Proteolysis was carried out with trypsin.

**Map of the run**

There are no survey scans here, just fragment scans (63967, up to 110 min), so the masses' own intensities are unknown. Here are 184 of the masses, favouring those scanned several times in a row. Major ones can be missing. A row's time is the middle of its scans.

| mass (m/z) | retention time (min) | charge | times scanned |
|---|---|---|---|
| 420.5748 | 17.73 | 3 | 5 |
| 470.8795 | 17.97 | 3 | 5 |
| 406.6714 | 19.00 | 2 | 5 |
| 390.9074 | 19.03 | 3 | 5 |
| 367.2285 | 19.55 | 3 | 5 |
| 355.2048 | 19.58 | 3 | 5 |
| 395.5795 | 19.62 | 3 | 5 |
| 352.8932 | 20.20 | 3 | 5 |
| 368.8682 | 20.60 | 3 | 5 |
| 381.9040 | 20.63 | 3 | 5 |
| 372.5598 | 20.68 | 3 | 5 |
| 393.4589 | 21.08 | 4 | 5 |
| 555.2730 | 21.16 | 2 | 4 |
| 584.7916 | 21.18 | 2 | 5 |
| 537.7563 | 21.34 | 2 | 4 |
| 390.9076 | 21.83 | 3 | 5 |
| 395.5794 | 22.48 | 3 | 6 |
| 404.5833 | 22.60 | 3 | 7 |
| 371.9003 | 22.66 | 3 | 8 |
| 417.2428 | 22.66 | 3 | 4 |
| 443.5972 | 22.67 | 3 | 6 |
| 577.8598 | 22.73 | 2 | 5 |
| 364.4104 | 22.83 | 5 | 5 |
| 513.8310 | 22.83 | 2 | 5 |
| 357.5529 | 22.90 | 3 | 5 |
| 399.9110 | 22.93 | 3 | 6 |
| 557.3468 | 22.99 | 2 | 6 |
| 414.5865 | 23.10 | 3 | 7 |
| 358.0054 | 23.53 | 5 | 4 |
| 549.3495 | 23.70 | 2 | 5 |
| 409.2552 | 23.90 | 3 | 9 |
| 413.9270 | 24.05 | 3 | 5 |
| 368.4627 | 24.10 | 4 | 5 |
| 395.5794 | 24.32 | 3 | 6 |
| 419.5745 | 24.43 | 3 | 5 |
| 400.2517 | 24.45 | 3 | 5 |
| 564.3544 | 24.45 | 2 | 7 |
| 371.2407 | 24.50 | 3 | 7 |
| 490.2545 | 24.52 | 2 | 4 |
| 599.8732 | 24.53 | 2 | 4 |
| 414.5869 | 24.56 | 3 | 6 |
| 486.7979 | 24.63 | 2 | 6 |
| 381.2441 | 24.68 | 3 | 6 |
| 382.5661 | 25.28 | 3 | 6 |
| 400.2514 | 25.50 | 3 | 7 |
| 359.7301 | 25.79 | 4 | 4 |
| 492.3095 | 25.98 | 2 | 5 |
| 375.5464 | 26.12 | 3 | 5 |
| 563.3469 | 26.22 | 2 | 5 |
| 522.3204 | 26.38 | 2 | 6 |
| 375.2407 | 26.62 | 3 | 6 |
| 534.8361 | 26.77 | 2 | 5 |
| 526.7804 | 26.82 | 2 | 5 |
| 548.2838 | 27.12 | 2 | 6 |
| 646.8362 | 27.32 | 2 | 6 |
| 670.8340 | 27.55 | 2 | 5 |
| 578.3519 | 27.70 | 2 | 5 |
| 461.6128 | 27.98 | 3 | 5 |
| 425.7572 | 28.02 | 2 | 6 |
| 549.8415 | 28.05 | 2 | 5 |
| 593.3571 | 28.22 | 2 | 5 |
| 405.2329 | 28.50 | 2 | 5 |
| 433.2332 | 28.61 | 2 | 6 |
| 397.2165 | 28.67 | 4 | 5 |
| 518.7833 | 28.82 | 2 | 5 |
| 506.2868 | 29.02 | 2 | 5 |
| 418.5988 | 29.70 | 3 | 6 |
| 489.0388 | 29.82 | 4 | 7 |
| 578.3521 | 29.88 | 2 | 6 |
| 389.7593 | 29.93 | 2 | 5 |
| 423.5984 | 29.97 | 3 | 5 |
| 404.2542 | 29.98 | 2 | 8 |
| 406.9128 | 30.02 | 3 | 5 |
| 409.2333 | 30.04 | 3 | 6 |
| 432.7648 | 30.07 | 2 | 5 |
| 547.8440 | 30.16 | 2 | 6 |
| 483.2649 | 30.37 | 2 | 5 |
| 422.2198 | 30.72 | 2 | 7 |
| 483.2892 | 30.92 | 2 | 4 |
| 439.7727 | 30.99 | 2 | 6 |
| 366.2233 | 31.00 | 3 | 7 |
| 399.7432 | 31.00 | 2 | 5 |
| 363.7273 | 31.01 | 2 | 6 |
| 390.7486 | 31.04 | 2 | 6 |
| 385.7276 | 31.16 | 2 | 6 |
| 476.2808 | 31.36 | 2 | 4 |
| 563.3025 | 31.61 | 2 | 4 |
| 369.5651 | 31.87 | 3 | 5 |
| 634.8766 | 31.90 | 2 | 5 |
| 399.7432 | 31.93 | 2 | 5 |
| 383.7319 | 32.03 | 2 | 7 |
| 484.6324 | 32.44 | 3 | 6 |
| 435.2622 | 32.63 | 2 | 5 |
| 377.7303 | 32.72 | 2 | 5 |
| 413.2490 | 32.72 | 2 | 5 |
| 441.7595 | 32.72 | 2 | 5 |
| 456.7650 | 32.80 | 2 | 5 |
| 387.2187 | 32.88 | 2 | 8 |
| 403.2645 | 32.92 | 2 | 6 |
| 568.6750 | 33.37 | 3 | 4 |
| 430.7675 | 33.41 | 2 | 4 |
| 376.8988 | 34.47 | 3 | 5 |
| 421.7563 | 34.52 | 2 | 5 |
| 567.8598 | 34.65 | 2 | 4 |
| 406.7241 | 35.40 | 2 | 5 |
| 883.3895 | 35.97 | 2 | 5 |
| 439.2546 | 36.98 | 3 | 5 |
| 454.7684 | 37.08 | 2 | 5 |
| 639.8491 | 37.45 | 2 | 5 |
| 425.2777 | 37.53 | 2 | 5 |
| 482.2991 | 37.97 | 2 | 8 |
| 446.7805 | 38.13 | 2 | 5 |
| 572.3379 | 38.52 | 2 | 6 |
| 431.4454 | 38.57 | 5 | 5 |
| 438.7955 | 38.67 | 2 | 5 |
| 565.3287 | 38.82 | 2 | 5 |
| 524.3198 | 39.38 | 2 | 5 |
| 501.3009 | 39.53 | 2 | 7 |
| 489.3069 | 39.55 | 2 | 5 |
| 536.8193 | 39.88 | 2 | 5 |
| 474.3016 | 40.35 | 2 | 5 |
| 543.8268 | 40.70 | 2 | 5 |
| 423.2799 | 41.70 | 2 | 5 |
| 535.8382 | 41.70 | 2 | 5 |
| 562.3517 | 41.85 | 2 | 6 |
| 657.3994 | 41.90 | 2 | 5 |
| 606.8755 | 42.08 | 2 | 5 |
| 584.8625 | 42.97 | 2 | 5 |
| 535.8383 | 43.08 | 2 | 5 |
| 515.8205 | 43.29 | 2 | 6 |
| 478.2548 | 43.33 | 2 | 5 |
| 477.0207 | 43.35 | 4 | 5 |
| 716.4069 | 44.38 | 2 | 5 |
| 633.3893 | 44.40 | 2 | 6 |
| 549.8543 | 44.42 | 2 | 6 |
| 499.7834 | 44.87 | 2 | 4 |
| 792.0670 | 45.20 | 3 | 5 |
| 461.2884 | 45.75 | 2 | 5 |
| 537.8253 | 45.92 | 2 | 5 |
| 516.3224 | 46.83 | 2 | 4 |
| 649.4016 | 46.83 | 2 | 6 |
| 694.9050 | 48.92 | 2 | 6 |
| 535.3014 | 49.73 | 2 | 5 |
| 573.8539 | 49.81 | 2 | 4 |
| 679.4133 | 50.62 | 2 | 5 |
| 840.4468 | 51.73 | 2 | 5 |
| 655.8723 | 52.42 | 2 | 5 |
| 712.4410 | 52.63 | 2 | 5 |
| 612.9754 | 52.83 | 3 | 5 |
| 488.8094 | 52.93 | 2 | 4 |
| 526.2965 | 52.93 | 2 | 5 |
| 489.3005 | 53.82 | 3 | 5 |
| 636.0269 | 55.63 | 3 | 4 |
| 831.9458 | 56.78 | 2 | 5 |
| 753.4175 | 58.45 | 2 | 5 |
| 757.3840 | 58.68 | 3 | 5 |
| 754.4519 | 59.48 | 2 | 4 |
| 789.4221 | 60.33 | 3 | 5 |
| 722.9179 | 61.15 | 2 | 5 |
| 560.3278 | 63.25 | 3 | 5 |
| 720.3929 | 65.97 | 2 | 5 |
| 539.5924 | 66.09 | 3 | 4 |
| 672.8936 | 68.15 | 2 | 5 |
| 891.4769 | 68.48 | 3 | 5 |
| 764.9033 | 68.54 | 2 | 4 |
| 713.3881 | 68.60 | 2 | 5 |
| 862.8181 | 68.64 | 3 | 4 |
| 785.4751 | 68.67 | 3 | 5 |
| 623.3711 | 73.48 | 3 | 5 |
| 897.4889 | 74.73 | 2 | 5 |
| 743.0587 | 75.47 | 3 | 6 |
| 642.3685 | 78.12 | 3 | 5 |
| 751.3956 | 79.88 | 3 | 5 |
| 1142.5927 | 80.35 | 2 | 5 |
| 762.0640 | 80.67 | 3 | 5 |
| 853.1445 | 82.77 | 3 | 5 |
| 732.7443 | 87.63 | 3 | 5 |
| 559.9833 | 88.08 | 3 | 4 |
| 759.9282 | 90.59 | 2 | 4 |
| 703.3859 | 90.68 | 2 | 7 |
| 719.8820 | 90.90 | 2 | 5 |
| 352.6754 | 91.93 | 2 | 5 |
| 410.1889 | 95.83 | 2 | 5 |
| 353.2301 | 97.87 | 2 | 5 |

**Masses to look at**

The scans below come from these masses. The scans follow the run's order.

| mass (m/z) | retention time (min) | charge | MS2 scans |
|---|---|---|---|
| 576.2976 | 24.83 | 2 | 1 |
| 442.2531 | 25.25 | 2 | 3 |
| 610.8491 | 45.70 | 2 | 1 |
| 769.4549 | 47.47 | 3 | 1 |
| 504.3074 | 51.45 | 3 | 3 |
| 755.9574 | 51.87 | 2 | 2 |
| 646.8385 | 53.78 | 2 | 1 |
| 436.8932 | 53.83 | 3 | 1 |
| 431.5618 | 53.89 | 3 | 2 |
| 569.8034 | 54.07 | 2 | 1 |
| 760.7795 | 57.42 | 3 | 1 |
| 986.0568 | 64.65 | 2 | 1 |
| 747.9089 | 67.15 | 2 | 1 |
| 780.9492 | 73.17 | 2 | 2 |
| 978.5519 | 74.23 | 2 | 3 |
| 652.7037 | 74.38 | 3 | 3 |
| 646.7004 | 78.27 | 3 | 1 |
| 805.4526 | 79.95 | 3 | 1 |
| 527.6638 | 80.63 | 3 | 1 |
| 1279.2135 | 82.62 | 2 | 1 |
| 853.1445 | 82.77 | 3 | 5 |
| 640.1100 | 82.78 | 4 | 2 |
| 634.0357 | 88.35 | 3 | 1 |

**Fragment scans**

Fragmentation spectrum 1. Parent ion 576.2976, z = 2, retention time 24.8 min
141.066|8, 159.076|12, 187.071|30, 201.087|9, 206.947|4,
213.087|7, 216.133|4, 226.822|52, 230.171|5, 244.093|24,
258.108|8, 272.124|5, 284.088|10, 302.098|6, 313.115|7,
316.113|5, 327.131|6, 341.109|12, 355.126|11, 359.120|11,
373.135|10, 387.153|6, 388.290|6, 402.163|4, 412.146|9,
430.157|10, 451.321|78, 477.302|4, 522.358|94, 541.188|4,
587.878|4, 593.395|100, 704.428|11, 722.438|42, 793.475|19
Sequences that fit:
- GEGDAEAAK[TMTpro] 0.99
Ion assignments: 159.076 is a2, 187.071 is b2, 201.087 is AE internal, 244.093 is b3, 272.124 is AEA internal, 284.088 is EGD-H2O internal, 302.098 is EGD internal, 316.113 is DAE internal, 341.109 is b4-H2O, 359.120 is b4, 373.135 is EGDA internal, 387.153 is DAEA internal, 402.163 is a5, 412.146 is b5-H2O, 430.157 is b5, 451.321 is y1, 522.358 is y2, 541.188 is b6-H2O, 593.395 is y3, 704.428 is y4-H2O, 722.438 is y4, 793.475 is y5

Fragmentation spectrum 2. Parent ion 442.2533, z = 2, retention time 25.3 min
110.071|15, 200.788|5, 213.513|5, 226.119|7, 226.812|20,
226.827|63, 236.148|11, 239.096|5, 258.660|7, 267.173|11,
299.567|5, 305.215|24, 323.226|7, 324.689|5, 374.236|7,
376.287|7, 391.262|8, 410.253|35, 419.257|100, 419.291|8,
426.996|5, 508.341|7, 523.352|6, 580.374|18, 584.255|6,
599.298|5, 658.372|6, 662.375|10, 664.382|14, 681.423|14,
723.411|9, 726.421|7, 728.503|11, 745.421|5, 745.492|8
Sequences that fit: no peptide assigned

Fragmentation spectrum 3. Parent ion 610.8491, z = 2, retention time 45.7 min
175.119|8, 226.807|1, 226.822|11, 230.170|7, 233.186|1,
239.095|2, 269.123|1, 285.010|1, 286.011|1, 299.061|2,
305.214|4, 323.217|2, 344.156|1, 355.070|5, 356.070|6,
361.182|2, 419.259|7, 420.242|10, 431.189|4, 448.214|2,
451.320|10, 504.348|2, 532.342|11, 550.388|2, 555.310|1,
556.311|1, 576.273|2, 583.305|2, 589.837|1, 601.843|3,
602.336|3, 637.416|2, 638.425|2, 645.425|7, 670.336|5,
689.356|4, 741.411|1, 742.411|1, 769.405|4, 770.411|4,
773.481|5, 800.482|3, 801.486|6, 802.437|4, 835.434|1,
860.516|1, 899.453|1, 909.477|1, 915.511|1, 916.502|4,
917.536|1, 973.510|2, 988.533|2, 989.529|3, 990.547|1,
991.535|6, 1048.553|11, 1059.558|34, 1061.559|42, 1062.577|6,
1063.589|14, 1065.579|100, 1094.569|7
Sequences that fit:
- [TMTpro]-NILQSGER 0.99
Ion assignments: 175.119 is y1, 305.214 is intact tag, 344.156 is y3-NH3, 361.182 is y3, 419.259 is b1, 431.189 is y4-NH3, 448.214 is y4, 504.348 is a2, 532.342 is b2, 576.273 is y5, 601.843 is parent-H2O(2+), 602.336 is parent-NH3(2+), 645.425 is b3, 689.356 is y6, 773.481 is b4, 802.437 is y7, 860.516 is b5, 917.536 is b6

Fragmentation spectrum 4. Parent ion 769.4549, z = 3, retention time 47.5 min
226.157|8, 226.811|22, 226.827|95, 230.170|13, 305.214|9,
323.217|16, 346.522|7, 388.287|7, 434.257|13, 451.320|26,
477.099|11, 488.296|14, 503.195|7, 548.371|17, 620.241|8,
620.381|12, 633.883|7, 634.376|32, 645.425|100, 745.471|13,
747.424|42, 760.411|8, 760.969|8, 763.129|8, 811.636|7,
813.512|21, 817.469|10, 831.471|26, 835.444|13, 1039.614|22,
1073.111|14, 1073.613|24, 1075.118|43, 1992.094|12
Sequences that fit:
- [TMTpro]-ESTVNK[TMTpro]PEPAPPK[TMTpro] 0.99
Ion assignments: 305.214 is intact tag, 323.217 is y3(2+), 434.257 is b1, 451.320 is y1, 548.371 is y2, 634.376 is b6(2+), 645.425 is y3, 747.424 is b8(2+), 813.512 is y5, 831.471 is b10(2+), 835.444 is b5, 1039.614 is y7

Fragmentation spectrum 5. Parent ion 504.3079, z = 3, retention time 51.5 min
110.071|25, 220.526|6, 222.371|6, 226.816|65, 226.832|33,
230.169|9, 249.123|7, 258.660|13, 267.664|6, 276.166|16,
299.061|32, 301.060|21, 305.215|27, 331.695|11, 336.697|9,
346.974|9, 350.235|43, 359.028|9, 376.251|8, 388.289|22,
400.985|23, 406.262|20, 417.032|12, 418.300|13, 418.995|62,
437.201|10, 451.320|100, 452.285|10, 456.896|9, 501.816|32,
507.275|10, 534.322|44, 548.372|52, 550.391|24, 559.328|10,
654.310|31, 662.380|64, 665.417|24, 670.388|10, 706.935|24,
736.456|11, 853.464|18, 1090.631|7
Sequences that fit:
- [TMTpro]-TQQLADVK[TMTpro] 0.99
Ion assignments: 305.215 is intact tag, 406.262 is b1, 451.320 is y1, 534.322 is b2, 550.391 is y2, 662.380 is b3, 665.417 is y3, 736.456 is y4

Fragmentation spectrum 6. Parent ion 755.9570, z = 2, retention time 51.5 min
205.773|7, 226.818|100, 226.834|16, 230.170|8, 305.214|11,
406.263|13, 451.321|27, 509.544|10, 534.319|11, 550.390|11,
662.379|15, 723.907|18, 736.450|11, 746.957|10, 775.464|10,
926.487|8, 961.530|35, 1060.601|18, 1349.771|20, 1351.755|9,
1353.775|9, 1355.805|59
The same neutral mass as scan 5, in a different charge state and at about the same time. Shared peaks include that scan's b1, b2, b3, y1, y2 and y4.
Sequences that fit:
- [TMTpro]-TQQLADVK[TMTpro] 0.99
Ion assignments: 305.214 is intact tag, 406.263 is b1, 451.321 is y1, 534.319 is b2, 550.390 is y2, 662.379 is b3, 736.450 is y4, 746.957 is parent-H2O(2+), 775.464 is b4, 961.530 is b6, 1060.601 is b7

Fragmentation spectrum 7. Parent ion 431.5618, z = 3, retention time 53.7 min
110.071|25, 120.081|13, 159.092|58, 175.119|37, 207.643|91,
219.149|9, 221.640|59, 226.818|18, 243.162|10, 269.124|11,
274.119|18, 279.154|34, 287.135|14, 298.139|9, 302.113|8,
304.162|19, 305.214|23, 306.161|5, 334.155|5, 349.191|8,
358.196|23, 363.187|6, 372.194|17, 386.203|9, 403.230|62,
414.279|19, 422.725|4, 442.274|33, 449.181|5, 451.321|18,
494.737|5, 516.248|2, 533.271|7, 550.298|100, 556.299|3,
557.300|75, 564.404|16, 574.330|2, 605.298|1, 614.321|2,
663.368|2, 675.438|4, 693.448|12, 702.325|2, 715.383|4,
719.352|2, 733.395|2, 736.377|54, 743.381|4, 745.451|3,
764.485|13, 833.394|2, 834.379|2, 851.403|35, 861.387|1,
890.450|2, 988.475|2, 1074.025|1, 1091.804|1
Sequences that fit:
- [TMTpro]-HDWFVER 0.99
Ion assignments: 110.071 is Imm-H, 120.081 is Imm-F, 159.092 is Imm-W, 175.119 is y1, 221.640 is b1(2+), 274.119 is DW-CO internal, 279.154 is b2(2+), 287.135 is y2-NH3, 302.113 is DW internal, 304.162 is y2, 305.214 is intact tag, 306.161 is WF-CO internal, 334.155 is WF internal, 363.187 is b3-H2O(2+), 372.194 is b3(2+), 386.203 is y3-NH3, 403.230 is y3, 414.279 is a1, 442.274 is b1, 449.181 is DWF internal, 533.271 is y4-NH3, 550.298 is y4, 557.300 is b2, 715.383 is a3, 719.352 is y5-NH3, 736.377 is y5, 743.381 is b3, 833.394 is y6-H2O, 834.379 is y6-NH3, 851.403 is y6, 890.450 is b4

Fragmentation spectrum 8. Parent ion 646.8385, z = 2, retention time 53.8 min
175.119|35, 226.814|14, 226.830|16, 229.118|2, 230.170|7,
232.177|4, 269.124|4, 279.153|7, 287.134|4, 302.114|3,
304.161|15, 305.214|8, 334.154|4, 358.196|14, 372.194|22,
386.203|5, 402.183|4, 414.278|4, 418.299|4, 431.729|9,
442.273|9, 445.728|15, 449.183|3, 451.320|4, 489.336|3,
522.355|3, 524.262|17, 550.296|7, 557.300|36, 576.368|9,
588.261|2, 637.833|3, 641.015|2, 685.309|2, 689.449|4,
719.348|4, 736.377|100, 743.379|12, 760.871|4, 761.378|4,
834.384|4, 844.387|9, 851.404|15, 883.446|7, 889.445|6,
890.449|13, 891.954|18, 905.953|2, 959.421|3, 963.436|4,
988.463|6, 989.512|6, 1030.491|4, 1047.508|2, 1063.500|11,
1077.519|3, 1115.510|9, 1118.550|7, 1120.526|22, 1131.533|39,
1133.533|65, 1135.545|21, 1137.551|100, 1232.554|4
Same neutral mass as scan 7, in a different charge state and at about the same time. Shared peaks include that scan's b2, b3, b4, y1, y2, y4, y5 and y6.
Sequences that fit:
- [TMTpro]-HDWFVER 0.99
Ion assignments: 175.119 is y1, 287.134 is y2-NH3, 304.161 is y2, 305.214 is intact tag, 386.203 is y3-NH3, 414.278 is a1, 442.273 is b1, 445.728 is b4(2+), 449.183 is DWF internal, 550.296 is y4, 557.300 is b2, 637.833 is parent-H2O(2+), 719.348 is y5-NH3, 736.377 is y5, 743.379 is b3, 834.384 is y6-NH3, 851.404 is y6, 890.449 is b4, 989.512 is b5, 1118.550 is b6

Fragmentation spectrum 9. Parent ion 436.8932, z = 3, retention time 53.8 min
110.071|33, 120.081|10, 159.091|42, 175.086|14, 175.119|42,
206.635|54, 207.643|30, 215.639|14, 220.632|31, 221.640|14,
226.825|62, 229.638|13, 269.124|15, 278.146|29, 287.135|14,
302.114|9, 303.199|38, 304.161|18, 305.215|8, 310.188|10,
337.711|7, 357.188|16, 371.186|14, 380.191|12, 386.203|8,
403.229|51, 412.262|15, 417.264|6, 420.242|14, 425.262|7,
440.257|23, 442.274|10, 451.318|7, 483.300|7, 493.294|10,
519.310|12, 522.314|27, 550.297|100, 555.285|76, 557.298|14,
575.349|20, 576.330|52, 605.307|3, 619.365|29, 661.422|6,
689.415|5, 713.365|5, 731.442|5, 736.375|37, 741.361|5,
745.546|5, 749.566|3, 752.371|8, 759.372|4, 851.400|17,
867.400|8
Against scan 7, the neutral mass is about 15.99 Da heavier. The peaks in common include scan 7's b1, b1(2+), b2, y1, y2, y3 and y4. Moved by the same mass, divided by the ion's charge: scan 7's b3 to 759.372, b3(2+) to 380.191, y5 to 752.371, y6 to 867.400.
Sequences that fit:
- [TMTpro]-HDW[Oxidation]FVER 0.90
Ion assignments: 110.071 is Imm-H, 120.081 is Imm-F, 159.091 is Imm-W, 175.119 is y1, 221.640 is b1(2+), 287.135 is y2-NH3, 304.161 is y2, 305.215 is intact tag, 371.186 is b3-H2O(2+), 380.191 is b3(2+), 386.203 is y3-NH3, 403.229 is y3, 442.274 is b1, 550.297 is y4, 557.298 is b2, 741.361 is b3-H2O, 752.371 is y5, 759.372 is b3, 867.400 is y6

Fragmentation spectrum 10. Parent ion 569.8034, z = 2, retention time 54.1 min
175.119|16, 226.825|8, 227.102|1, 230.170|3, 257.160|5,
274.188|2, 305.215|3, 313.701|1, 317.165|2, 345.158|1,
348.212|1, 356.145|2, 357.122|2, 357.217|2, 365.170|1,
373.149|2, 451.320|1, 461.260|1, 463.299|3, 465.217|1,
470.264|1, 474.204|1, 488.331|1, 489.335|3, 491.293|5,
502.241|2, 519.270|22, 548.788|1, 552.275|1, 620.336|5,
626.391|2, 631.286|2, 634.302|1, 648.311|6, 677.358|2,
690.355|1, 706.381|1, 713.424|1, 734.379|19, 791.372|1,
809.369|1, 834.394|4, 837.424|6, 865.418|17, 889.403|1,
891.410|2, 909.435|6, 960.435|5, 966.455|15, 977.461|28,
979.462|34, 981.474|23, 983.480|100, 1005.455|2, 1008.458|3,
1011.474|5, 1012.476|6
Sequences that fit:
- [TMTpro]-WEGGMVR 0.99
Ion assignments: 175.119 is y1, 257.160 is y2-NH3, 274.188 is y2, 305.215 is intact tag, 345.158 is GGMV internal, 463.299 is a1, 491.293 is b1, 502.241 is y5-NH3, 519.270 is y5, 620.336 is b2, 631.286 is y6-NH3, 648.311 is y6, 677.358 is b3, 706.381 is a4, 734.379 is b4, 837.424 is a5, 865.418 is b5

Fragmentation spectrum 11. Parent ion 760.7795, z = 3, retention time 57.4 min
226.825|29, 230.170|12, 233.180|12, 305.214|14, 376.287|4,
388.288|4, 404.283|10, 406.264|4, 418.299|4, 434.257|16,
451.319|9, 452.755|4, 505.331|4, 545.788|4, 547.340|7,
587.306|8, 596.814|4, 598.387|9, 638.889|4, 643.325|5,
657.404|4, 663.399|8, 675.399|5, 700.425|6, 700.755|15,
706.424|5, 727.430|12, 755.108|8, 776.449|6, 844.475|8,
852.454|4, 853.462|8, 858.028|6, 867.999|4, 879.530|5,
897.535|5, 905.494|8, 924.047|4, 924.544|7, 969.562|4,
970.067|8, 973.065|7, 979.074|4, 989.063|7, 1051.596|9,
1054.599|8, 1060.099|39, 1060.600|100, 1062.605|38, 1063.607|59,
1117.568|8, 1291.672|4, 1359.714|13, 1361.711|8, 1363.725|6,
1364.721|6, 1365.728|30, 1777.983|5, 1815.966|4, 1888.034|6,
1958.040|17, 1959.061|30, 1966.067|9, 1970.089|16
Sequences that fit:
- [TMTpro]-ELGATEVK[TMTpro]K[TMTpro]TEY 0.90
Ion assignments: 305.214 is intact tag, 406.264 is a1, 434.257 is b1, 547.340 is b2, 638.889 is y5(2+), 675.399 is b4, 755.108 is parent-NH3(3+), 776.449 is b5, 844.475 is y4, 905.494 is b6, 924.047 is y11(2+), 924.544 is y11(2+) iso1

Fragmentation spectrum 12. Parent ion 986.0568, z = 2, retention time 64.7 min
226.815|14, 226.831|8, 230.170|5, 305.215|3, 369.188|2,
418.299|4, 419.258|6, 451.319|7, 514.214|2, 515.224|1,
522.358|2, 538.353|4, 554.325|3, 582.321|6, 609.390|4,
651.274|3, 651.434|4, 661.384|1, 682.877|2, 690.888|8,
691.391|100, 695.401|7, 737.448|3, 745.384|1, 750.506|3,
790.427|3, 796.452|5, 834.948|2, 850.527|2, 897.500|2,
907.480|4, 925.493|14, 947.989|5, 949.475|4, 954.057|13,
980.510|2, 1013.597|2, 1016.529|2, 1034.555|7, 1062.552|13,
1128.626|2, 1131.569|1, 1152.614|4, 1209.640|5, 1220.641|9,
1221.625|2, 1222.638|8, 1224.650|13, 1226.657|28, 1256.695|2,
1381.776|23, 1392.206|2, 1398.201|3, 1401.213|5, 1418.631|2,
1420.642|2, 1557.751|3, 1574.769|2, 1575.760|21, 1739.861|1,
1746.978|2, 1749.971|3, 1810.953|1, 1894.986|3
Sequences that fit:
- [TMTpro]-IENENGM[Oxidation]IVLSK[TMTpro] 0.90
Ion assignments: 305.215 is intact tag, 418.299 is b1, 451.319 is y1, 538.353 is y2, 651.434 is y3, 661.384 is b3, 750.506 is y4, 790.427 is b4, 954.057 is parent-CH4SO(2+)
Likely interfering peptide: [TMTpro]-NYLTEHPEATDPRDYLQSAK[TMTpro], charge 3, m/z 986.18; its peaks: 522.358 is y2, 582.321 is b2, 609.390 is y3, 695.401 is b3, 737.448 is y4, 796.452 is b4, 850.527 is y5, 925.493 is b5, 1013.597 is y6, 1062.552 is b6, 1128.626 is y7, 1381.776 is y9, 1575.760 is b11, 1894.986 is y14

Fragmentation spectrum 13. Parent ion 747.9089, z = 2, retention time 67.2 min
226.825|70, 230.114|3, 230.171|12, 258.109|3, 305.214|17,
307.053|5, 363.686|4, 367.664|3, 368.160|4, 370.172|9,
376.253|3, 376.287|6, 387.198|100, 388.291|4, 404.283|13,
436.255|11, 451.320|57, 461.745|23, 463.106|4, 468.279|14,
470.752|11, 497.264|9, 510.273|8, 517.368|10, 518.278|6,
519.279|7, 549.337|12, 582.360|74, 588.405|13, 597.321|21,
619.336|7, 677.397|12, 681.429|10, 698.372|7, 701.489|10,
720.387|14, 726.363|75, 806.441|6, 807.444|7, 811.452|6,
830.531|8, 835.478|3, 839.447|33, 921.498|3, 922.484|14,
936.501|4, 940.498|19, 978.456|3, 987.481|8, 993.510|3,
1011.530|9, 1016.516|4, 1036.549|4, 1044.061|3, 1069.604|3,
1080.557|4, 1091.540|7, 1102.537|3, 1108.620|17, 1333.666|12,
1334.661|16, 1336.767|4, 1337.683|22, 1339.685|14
Sequences that fit:
- [TMTpro]-VIAIEYDPN[Deamidated]R 0.90
Ion assignments: 305.214 is intact tag, 370.172 is y3-NH3, 376.287 is a1, 387.198 is y3, 404.283 is b1, 517.368 is b2, 588.405 is b3, 701.489 is b4, 830.531 is b5, 978.456 is y8, 1091.540 is y9, 1108.620 is b7

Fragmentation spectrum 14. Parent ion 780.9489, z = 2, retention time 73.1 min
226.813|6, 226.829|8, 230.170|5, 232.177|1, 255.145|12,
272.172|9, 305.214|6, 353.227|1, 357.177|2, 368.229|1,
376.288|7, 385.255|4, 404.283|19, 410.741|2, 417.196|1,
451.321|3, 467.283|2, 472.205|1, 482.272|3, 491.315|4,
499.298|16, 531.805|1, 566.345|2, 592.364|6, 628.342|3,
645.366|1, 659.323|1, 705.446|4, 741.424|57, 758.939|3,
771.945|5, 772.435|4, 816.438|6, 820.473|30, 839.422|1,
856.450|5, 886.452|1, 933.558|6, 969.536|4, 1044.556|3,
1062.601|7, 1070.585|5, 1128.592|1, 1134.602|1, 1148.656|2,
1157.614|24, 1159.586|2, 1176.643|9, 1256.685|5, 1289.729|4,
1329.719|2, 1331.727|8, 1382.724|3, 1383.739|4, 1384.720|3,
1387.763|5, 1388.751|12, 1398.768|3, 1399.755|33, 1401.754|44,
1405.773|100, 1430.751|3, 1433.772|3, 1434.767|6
Sequences that fit:
- [TMTpro]-VSTLDLENLPR 0.99
Ion assignments: 255.145 is y2-NH3, 272.172 is y2, 305.214 is intact tag, 357.177 is LEN internal, 368.229 is y3-NH3, 376.288 is a1, 385.255 is y3, 404.283 is b1, 417.196 is STLD internal, 472.205 is DLEN internal, 482.272 is y4-NH3, 491.315 is b2, 499.298 is y4, 592.364 is b3, 628.342 is y5, 705.446 is b4, 741.424 is y6, 771.945 is parent-H2O(2+), 772.435 is parent-NH3(2+), 820.473 is b5, 839.422 is y7-NH3, 856.450 is y7, 933.558 is b6, 969.536 is y8, 1062.601 is b7, 1070.585 is y9, 1148.656 is a8, 1157.614 is y10, 1176.643 is b8, 1289.729 is b9

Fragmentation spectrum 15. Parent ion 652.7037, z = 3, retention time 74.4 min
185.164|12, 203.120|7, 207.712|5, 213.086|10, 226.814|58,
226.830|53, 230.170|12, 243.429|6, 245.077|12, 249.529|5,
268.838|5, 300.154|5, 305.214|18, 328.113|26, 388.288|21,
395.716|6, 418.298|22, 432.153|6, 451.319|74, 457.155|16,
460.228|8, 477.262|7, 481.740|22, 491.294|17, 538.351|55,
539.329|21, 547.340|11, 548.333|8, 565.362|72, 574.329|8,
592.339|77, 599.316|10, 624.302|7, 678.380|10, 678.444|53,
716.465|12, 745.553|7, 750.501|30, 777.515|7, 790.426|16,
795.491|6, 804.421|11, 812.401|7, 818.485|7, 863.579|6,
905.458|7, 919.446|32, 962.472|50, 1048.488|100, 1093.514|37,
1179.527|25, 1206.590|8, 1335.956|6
Against scan 12, the neutral mass is about 15.01 Da lighter. Shared peaks include scan 12's b1, b4, y1, y2 and y4.
Sequences that fit:
- [TMTpro]-IENEN[Deamidated]GMIVLSK[TMTpro] 0.99
Ion assignments: 305.214 is intact tag, 418.298 is b1, 451.319 is y1, 538.351 is y2, 547.340 is b2, 750.501 is y4, 790.426 is b4, 863.579 is y5, 905.458 is b5, 962.472 is b6, 1093.514 is b7, 1206.590 is b8

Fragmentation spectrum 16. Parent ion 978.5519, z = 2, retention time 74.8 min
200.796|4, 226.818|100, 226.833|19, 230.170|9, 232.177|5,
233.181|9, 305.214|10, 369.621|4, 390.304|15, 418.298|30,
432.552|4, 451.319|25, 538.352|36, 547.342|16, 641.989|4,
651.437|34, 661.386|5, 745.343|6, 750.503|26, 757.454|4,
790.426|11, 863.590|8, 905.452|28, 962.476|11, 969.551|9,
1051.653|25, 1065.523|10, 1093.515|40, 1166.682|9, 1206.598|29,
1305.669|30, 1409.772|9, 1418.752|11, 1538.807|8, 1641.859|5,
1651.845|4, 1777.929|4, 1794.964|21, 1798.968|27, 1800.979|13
Same neutral mass as scan 15, at another charge and at about the same time. The peaks in common include scan 15's b5, b6, b7, b8, y1, y2, y4 and y5.
Sequences that fit:
- [TMTpro]-IENEN[Deamidated]GMIVLSK[TMTpro] 0.99
Ion assignments: 305.214 is intact tag, 390.304 is a1, 418.298 is b1, 451.319 is y1, 538.352 is y2, 547.342 is b2, 651.437 is y3, 661.386 is b3, 750.503 is y4, 790.426 is b4, 863.590 is y5, 905.452 is b5, 962.476 is b6, 969.551 is parent-H2O(2+), 1051.653 is y7, 1065.523 is a7, 1093.515 is b7, 1166.682 is y8, 1206.598 is b8, 1305.669 is b9, 1409.772 is y10, 1418.752 is b10, 1538.807 is y11

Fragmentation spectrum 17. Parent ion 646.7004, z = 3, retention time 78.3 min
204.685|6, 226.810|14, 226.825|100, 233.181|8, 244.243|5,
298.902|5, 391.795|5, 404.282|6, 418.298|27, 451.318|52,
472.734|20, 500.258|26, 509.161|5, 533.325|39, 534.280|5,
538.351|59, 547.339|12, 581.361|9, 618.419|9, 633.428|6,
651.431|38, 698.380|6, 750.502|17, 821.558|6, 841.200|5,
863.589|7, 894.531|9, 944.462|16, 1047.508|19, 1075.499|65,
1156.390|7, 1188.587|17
Sequences that fit:
- [TMTpro]-IEN[Ammonia-loss]ENGMIVLSK[TMTpro] 0.35
- [TMTpro]-IENEN[Ammonia-loss]GMIVLSK[TMTpro] 0.35
These differ only in where the modification sits.
Ion assignments under the best match: 418.298 is b1, 451.318 is y1, 538.351 is y2, 547.339 is b2, 633.428 is y3-H2O, 651.431 is y3, 750.502 is y4, 863.589 is y5, 944.462 is b6, 1047.508 is a7, 1075.499 is b7, 1188.587 is b8

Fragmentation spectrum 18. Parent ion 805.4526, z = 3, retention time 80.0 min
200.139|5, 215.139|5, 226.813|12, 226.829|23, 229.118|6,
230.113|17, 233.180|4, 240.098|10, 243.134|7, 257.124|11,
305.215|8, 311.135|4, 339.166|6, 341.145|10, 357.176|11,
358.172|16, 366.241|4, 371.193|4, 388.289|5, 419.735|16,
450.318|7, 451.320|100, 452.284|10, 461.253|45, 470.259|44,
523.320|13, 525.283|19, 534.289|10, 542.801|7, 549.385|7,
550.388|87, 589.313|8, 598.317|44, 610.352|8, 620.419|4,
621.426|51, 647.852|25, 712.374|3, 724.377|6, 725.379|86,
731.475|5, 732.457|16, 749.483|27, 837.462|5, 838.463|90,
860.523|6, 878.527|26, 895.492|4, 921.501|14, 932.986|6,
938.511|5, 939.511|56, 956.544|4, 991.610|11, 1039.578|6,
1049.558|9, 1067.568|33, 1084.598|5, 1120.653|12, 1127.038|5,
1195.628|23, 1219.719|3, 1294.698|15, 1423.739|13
Sequences that fit:
- [TMTpro]-FASDITQQVELEQAVK[TMTpro] 0.99
Ion assignments: 215.139 is IT internal, 229.118 is DI internal, 230.113 is TQ internal, 243.134 is EL internal, 257.124 is QQ internal, 305.215 is intact tag, 339.166 is QVE-H2O internal, 357.176 is QVE internal, 358.172 is TQQ internal, 371.193 is LEQ internal, 451.320 is y1, 452.284 is b1, 470.259 is QVEL internal, 523.320 is b2, 550.388 is y2, 610.352 is b3, 621.426 is y3, 725.379 is b4, 731.475 is y4-H2O, 732.457 is y4-NH3, 749.483 is y4, 838.463 is b5, 860.523 is y5-H2O, 878.527 is y5, 921.501 is b6-H2O, 939.511 is b6, 991.610 is y6, 1039.578 is a7, 1049.558 is b7-H2O, 1067.568 is b7, 1120.653 is y7, 1195.628 is b8, 1219.719 is y8, 1294.698 is b9, 1423.739 is b10

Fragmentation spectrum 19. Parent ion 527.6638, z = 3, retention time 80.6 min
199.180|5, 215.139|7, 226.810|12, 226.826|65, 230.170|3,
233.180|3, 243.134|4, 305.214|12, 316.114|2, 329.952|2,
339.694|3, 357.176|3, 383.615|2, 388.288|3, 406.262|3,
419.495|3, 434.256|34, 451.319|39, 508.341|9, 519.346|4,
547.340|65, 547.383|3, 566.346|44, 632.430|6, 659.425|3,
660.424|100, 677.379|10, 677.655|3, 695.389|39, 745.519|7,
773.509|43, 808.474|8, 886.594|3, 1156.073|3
Sequences that fit:
- [TMTpro]-EILLLEDK[TMTpro] 0.99
Ion assignments: 215.139 is LE-CO internal, 243.134 is LE internal, 305.214 is intact tag, 406.262 is a1, 434.256 is b1, 451.319 is y1, 519.346 is a2, 547.340 is b2, 566.346 is y2, 632.430 is a3, 660.424 is b3, 677.379 is y3-H2O, 695.389 is y3, 773.509 is b4, 808.474 is y4, 886.594 is b5

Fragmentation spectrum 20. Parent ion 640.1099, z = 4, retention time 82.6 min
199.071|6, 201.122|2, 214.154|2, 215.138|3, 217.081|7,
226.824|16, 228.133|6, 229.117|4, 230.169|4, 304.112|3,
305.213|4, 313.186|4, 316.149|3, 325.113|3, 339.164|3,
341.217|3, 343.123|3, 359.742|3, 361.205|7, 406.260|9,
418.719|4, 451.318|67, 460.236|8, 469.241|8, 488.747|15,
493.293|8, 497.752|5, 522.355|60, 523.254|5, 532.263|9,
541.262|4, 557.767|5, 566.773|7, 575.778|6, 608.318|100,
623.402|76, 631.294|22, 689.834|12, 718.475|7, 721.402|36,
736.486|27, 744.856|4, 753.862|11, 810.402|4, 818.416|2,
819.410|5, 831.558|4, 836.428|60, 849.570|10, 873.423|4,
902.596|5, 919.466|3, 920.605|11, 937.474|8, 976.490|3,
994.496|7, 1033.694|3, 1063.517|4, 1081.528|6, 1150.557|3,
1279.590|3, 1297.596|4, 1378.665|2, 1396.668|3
Sequences that fit:
- [TMTpro]-TSDLDTGSSEVQIALLTAK[TMTpro] 0.99
Ion assignments: 199.071 is DT-H2O internal, 201.122 is DL-CO internal, 215.138 is LT internal, 217.081 is DT internal, 228.133 is VQ internal, 229.117 is DL internal, 304.112 is SSE internal, 305.213 is intact tag, 313.186 is QIA internal, 316.149 is SDL internal, 341.217 is VQI internal, 359.742 is y4-H2O(2+), 406.260 is b1, 451.318 is y1, 493.293 is b2, 522.355 is y2, 608.318 is b3, 623.402 is y3, 718.475 is y4-H2O, 721.402 is b4, 736.486 is y4, 818.416 is b5-H2O, 831.558 is y5-H2O, 836.428 is b5, 849.570 is y5, 902.596 is y6-H2O, 919.466 is b6-H2O, 920.605 is y6, 937.474 is b6, 976.490 is b7-H2O, 994.496 is b7, 1033.694 is y7, 1063.517 is b8-H2O, 1081.528 is b8, 1150.557 is b9-H2O, 1279.590 is b10-H2O, 1297.596 is b10, 1378.665 is b11-H2O, 1396.668 is b11

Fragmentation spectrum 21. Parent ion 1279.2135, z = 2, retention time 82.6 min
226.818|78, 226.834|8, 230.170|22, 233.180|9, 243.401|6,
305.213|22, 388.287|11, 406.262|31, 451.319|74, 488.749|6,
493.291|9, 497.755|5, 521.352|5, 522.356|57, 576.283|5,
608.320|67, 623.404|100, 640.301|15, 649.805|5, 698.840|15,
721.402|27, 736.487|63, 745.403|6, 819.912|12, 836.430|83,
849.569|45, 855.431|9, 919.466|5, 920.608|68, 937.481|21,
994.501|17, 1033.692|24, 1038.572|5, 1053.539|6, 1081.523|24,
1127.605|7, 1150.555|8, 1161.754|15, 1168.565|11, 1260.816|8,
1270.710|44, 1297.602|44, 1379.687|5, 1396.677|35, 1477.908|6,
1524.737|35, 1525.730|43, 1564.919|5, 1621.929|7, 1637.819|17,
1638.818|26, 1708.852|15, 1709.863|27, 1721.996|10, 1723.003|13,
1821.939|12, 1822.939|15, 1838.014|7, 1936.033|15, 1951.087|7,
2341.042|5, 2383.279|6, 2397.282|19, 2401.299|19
The same neutral mass as scan 20, at another charge and at about the same time. Recurring here: that scan's b11, y1, y2, y3, y4, y5, y6 and y7.
Sequences that fit:
- [TMTpro]-TSDLDTGSSEVQIALLTAK[TMTpro] 0.99
Ion assignments: 305.213 is intact tag, 406.262 is b1, 451.319 is y1, 493.291 is b2, 522.356 is y2, 608.320 is b3, 623.404 is y3, 721.402 is b4, 736.487 is y4, 836.430 is b5, 849.569 is y5, 919.466 is b6-H2O, 920.608 is y6, 937.481 is b6, 994.501 is b7, 1033.692 is y7, 1053.539 is a8, 1081.523 is b8, 1150.555 is b9-H2O, 1161.754 is y8, 1168.565 is b9, 1260.816 is y9, 1270.710 is parent-NH3(2+), 1297.602 is b10, 1396.677 is b11, 1524.737 is b12, 1525.730 is b12 iso1, 1637.819 is b13, 1638.818 is b13 iso1, 1708.852 is b14, 1709.863 is b14 iso1, 1721.996 is y14, 1723.003 is y14 iso1, 1821.939 is b15, 1822.939 is b15 iso1

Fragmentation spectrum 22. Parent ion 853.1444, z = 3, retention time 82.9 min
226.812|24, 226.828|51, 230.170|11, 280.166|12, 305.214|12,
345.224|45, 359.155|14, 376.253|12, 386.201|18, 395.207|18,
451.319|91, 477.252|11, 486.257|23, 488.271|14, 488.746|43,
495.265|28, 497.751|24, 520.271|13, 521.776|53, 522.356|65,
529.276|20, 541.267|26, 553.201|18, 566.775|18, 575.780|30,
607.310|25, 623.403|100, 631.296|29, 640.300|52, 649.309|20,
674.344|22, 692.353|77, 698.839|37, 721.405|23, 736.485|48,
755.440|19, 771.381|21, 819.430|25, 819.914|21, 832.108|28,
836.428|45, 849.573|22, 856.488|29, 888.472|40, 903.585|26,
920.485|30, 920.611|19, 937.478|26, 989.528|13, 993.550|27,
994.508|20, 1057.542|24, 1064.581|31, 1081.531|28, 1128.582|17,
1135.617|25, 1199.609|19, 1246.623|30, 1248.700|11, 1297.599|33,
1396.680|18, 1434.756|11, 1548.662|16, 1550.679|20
The same neutral mass as scan 20, at another charge and at about the same time. The peaks in common include scan 20's b10, b11, y1, y2, y3, y4, y5 and y6.
Sequences that fit:
- [TMTpro]-TSDLDTGSSEVQIALLTAK[TMTpro] 0.99
Ion assignments: 305.214 is intact tag, 451.319 is y1, 522.356 is y2, 623.403 is y3, 721.405 is b4, 736.485 is y4, 836.428 is b5, 849.573 is y5, 903.585 is y6-NH3, 920.611 is y6, 937.478 is b6, 994.508 is b7, 1081.531 is b8, 1297.599 is b10, 1396.680 is b11
Likely interfering peptide: [TMTpro]-ADNSPVTAADIAAHTVIM[Oxidation]DGLR, charge 3, m/z 853.44; its peaks: 345.224 is y3, 692.353 is b4, 888.472 is b6, 920.485 is y8, 1057.542 is y9, 1128.582 is y10, 1246.623 is b10

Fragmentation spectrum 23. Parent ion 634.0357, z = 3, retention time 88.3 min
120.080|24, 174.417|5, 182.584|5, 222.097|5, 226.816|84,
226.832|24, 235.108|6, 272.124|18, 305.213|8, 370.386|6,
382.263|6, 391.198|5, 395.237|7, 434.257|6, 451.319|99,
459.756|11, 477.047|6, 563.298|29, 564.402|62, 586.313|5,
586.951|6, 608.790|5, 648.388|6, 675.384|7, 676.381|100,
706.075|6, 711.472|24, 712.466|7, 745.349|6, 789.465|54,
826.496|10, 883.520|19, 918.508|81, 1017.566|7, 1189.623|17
Sequences that fit:
- [TMTpro]-EQ[Deamidated]LLEVGDFLK[TMTpro] 0.99
Ion assignments: 120.080 is Imm-F, 272.124 is VGD internal, 305.213 is intact tag, 434.257 is b1, 451.319 is y1, 563.298 is b2, 564.402 is y2, 648.388 is a3, 676.381 is b3, 711.472 is y3, 789.465 is b4, 826.496 is y4, 883.520 is y5, 918.508 is b5, 1189.623 is b8

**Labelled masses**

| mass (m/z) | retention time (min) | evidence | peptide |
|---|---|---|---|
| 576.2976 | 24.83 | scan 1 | GEGDAEAAK[TMTpro] |
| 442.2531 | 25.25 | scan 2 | unknown |
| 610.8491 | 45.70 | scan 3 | [TMTpro]-NILQSGER |
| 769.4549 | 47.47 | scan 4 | [TMTpro]-ESTVNK[TMTpro]PEPAPPK[TMTpro] |
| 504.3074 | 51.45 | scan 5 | [TMTpro]-TQQLADVK[TMTpro] |
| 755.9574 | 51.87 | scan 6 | [TMTpro]-TQQLADVK[TMTpro] |
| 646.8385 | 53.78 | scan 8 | [TMTpro]-HDWFVER |
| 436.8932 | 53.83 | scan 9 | [TMTpro]-HDW[Oxidation]FVER |
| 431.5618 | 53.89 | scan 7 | [TMTpro]-HDWFVER |
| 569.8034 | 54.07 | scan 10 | [TMTpro]-WEGGMVR |
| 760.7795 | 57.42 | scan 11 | [TMTpro]-ELGATEVK[TMTpro]K[TMTpro]TEY |
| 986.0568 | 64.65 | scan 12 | [TMTpro]-IENENGM[Oxidation]IVLSK[TMTpro] |
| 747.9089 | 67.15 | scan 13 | [TMTpro]-VIAIEYDPN[Deamidated]R |
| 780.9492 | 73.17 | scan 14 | [TMTpro]-VSTLDLENLPR |
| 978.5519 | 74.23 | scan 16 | [TMTpro]-IENEN[Deamidated]GMIVLSK[TMTpro] |
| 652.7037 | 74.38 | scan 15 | [TMTpro]-IENEN[Deamidated]GMIVLSK[TMTpro] |
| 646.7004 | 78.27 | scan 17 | [TMTpro]-IEN[Ammonia-loss]ENGMIVLSK[TMTpro] (only a guess) |
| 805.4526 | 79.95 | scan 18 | [TMTpro]-FASDITQQVELEQAVK[TMTpro] |
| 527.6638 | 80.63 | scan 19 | [TMTpro]-EILLLEDK[TMTpro] |
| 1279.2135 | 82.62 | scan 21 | [TMTpro]-TSDLDTGSSEVQIALLTAK[TMTpro] |
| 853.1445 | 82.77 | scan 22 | [TMTpro]-TSDLDTGSSEVQIALLTAK[TMTpro] |
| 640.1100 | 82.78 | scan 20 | [TMTpro]-TSDLDTGSSEVQIALLTAK[TMTpro] |
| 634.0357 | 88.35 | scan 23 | [TMTpro]-EQ[Deamidated]LLEVGDFLK[TMTpro] |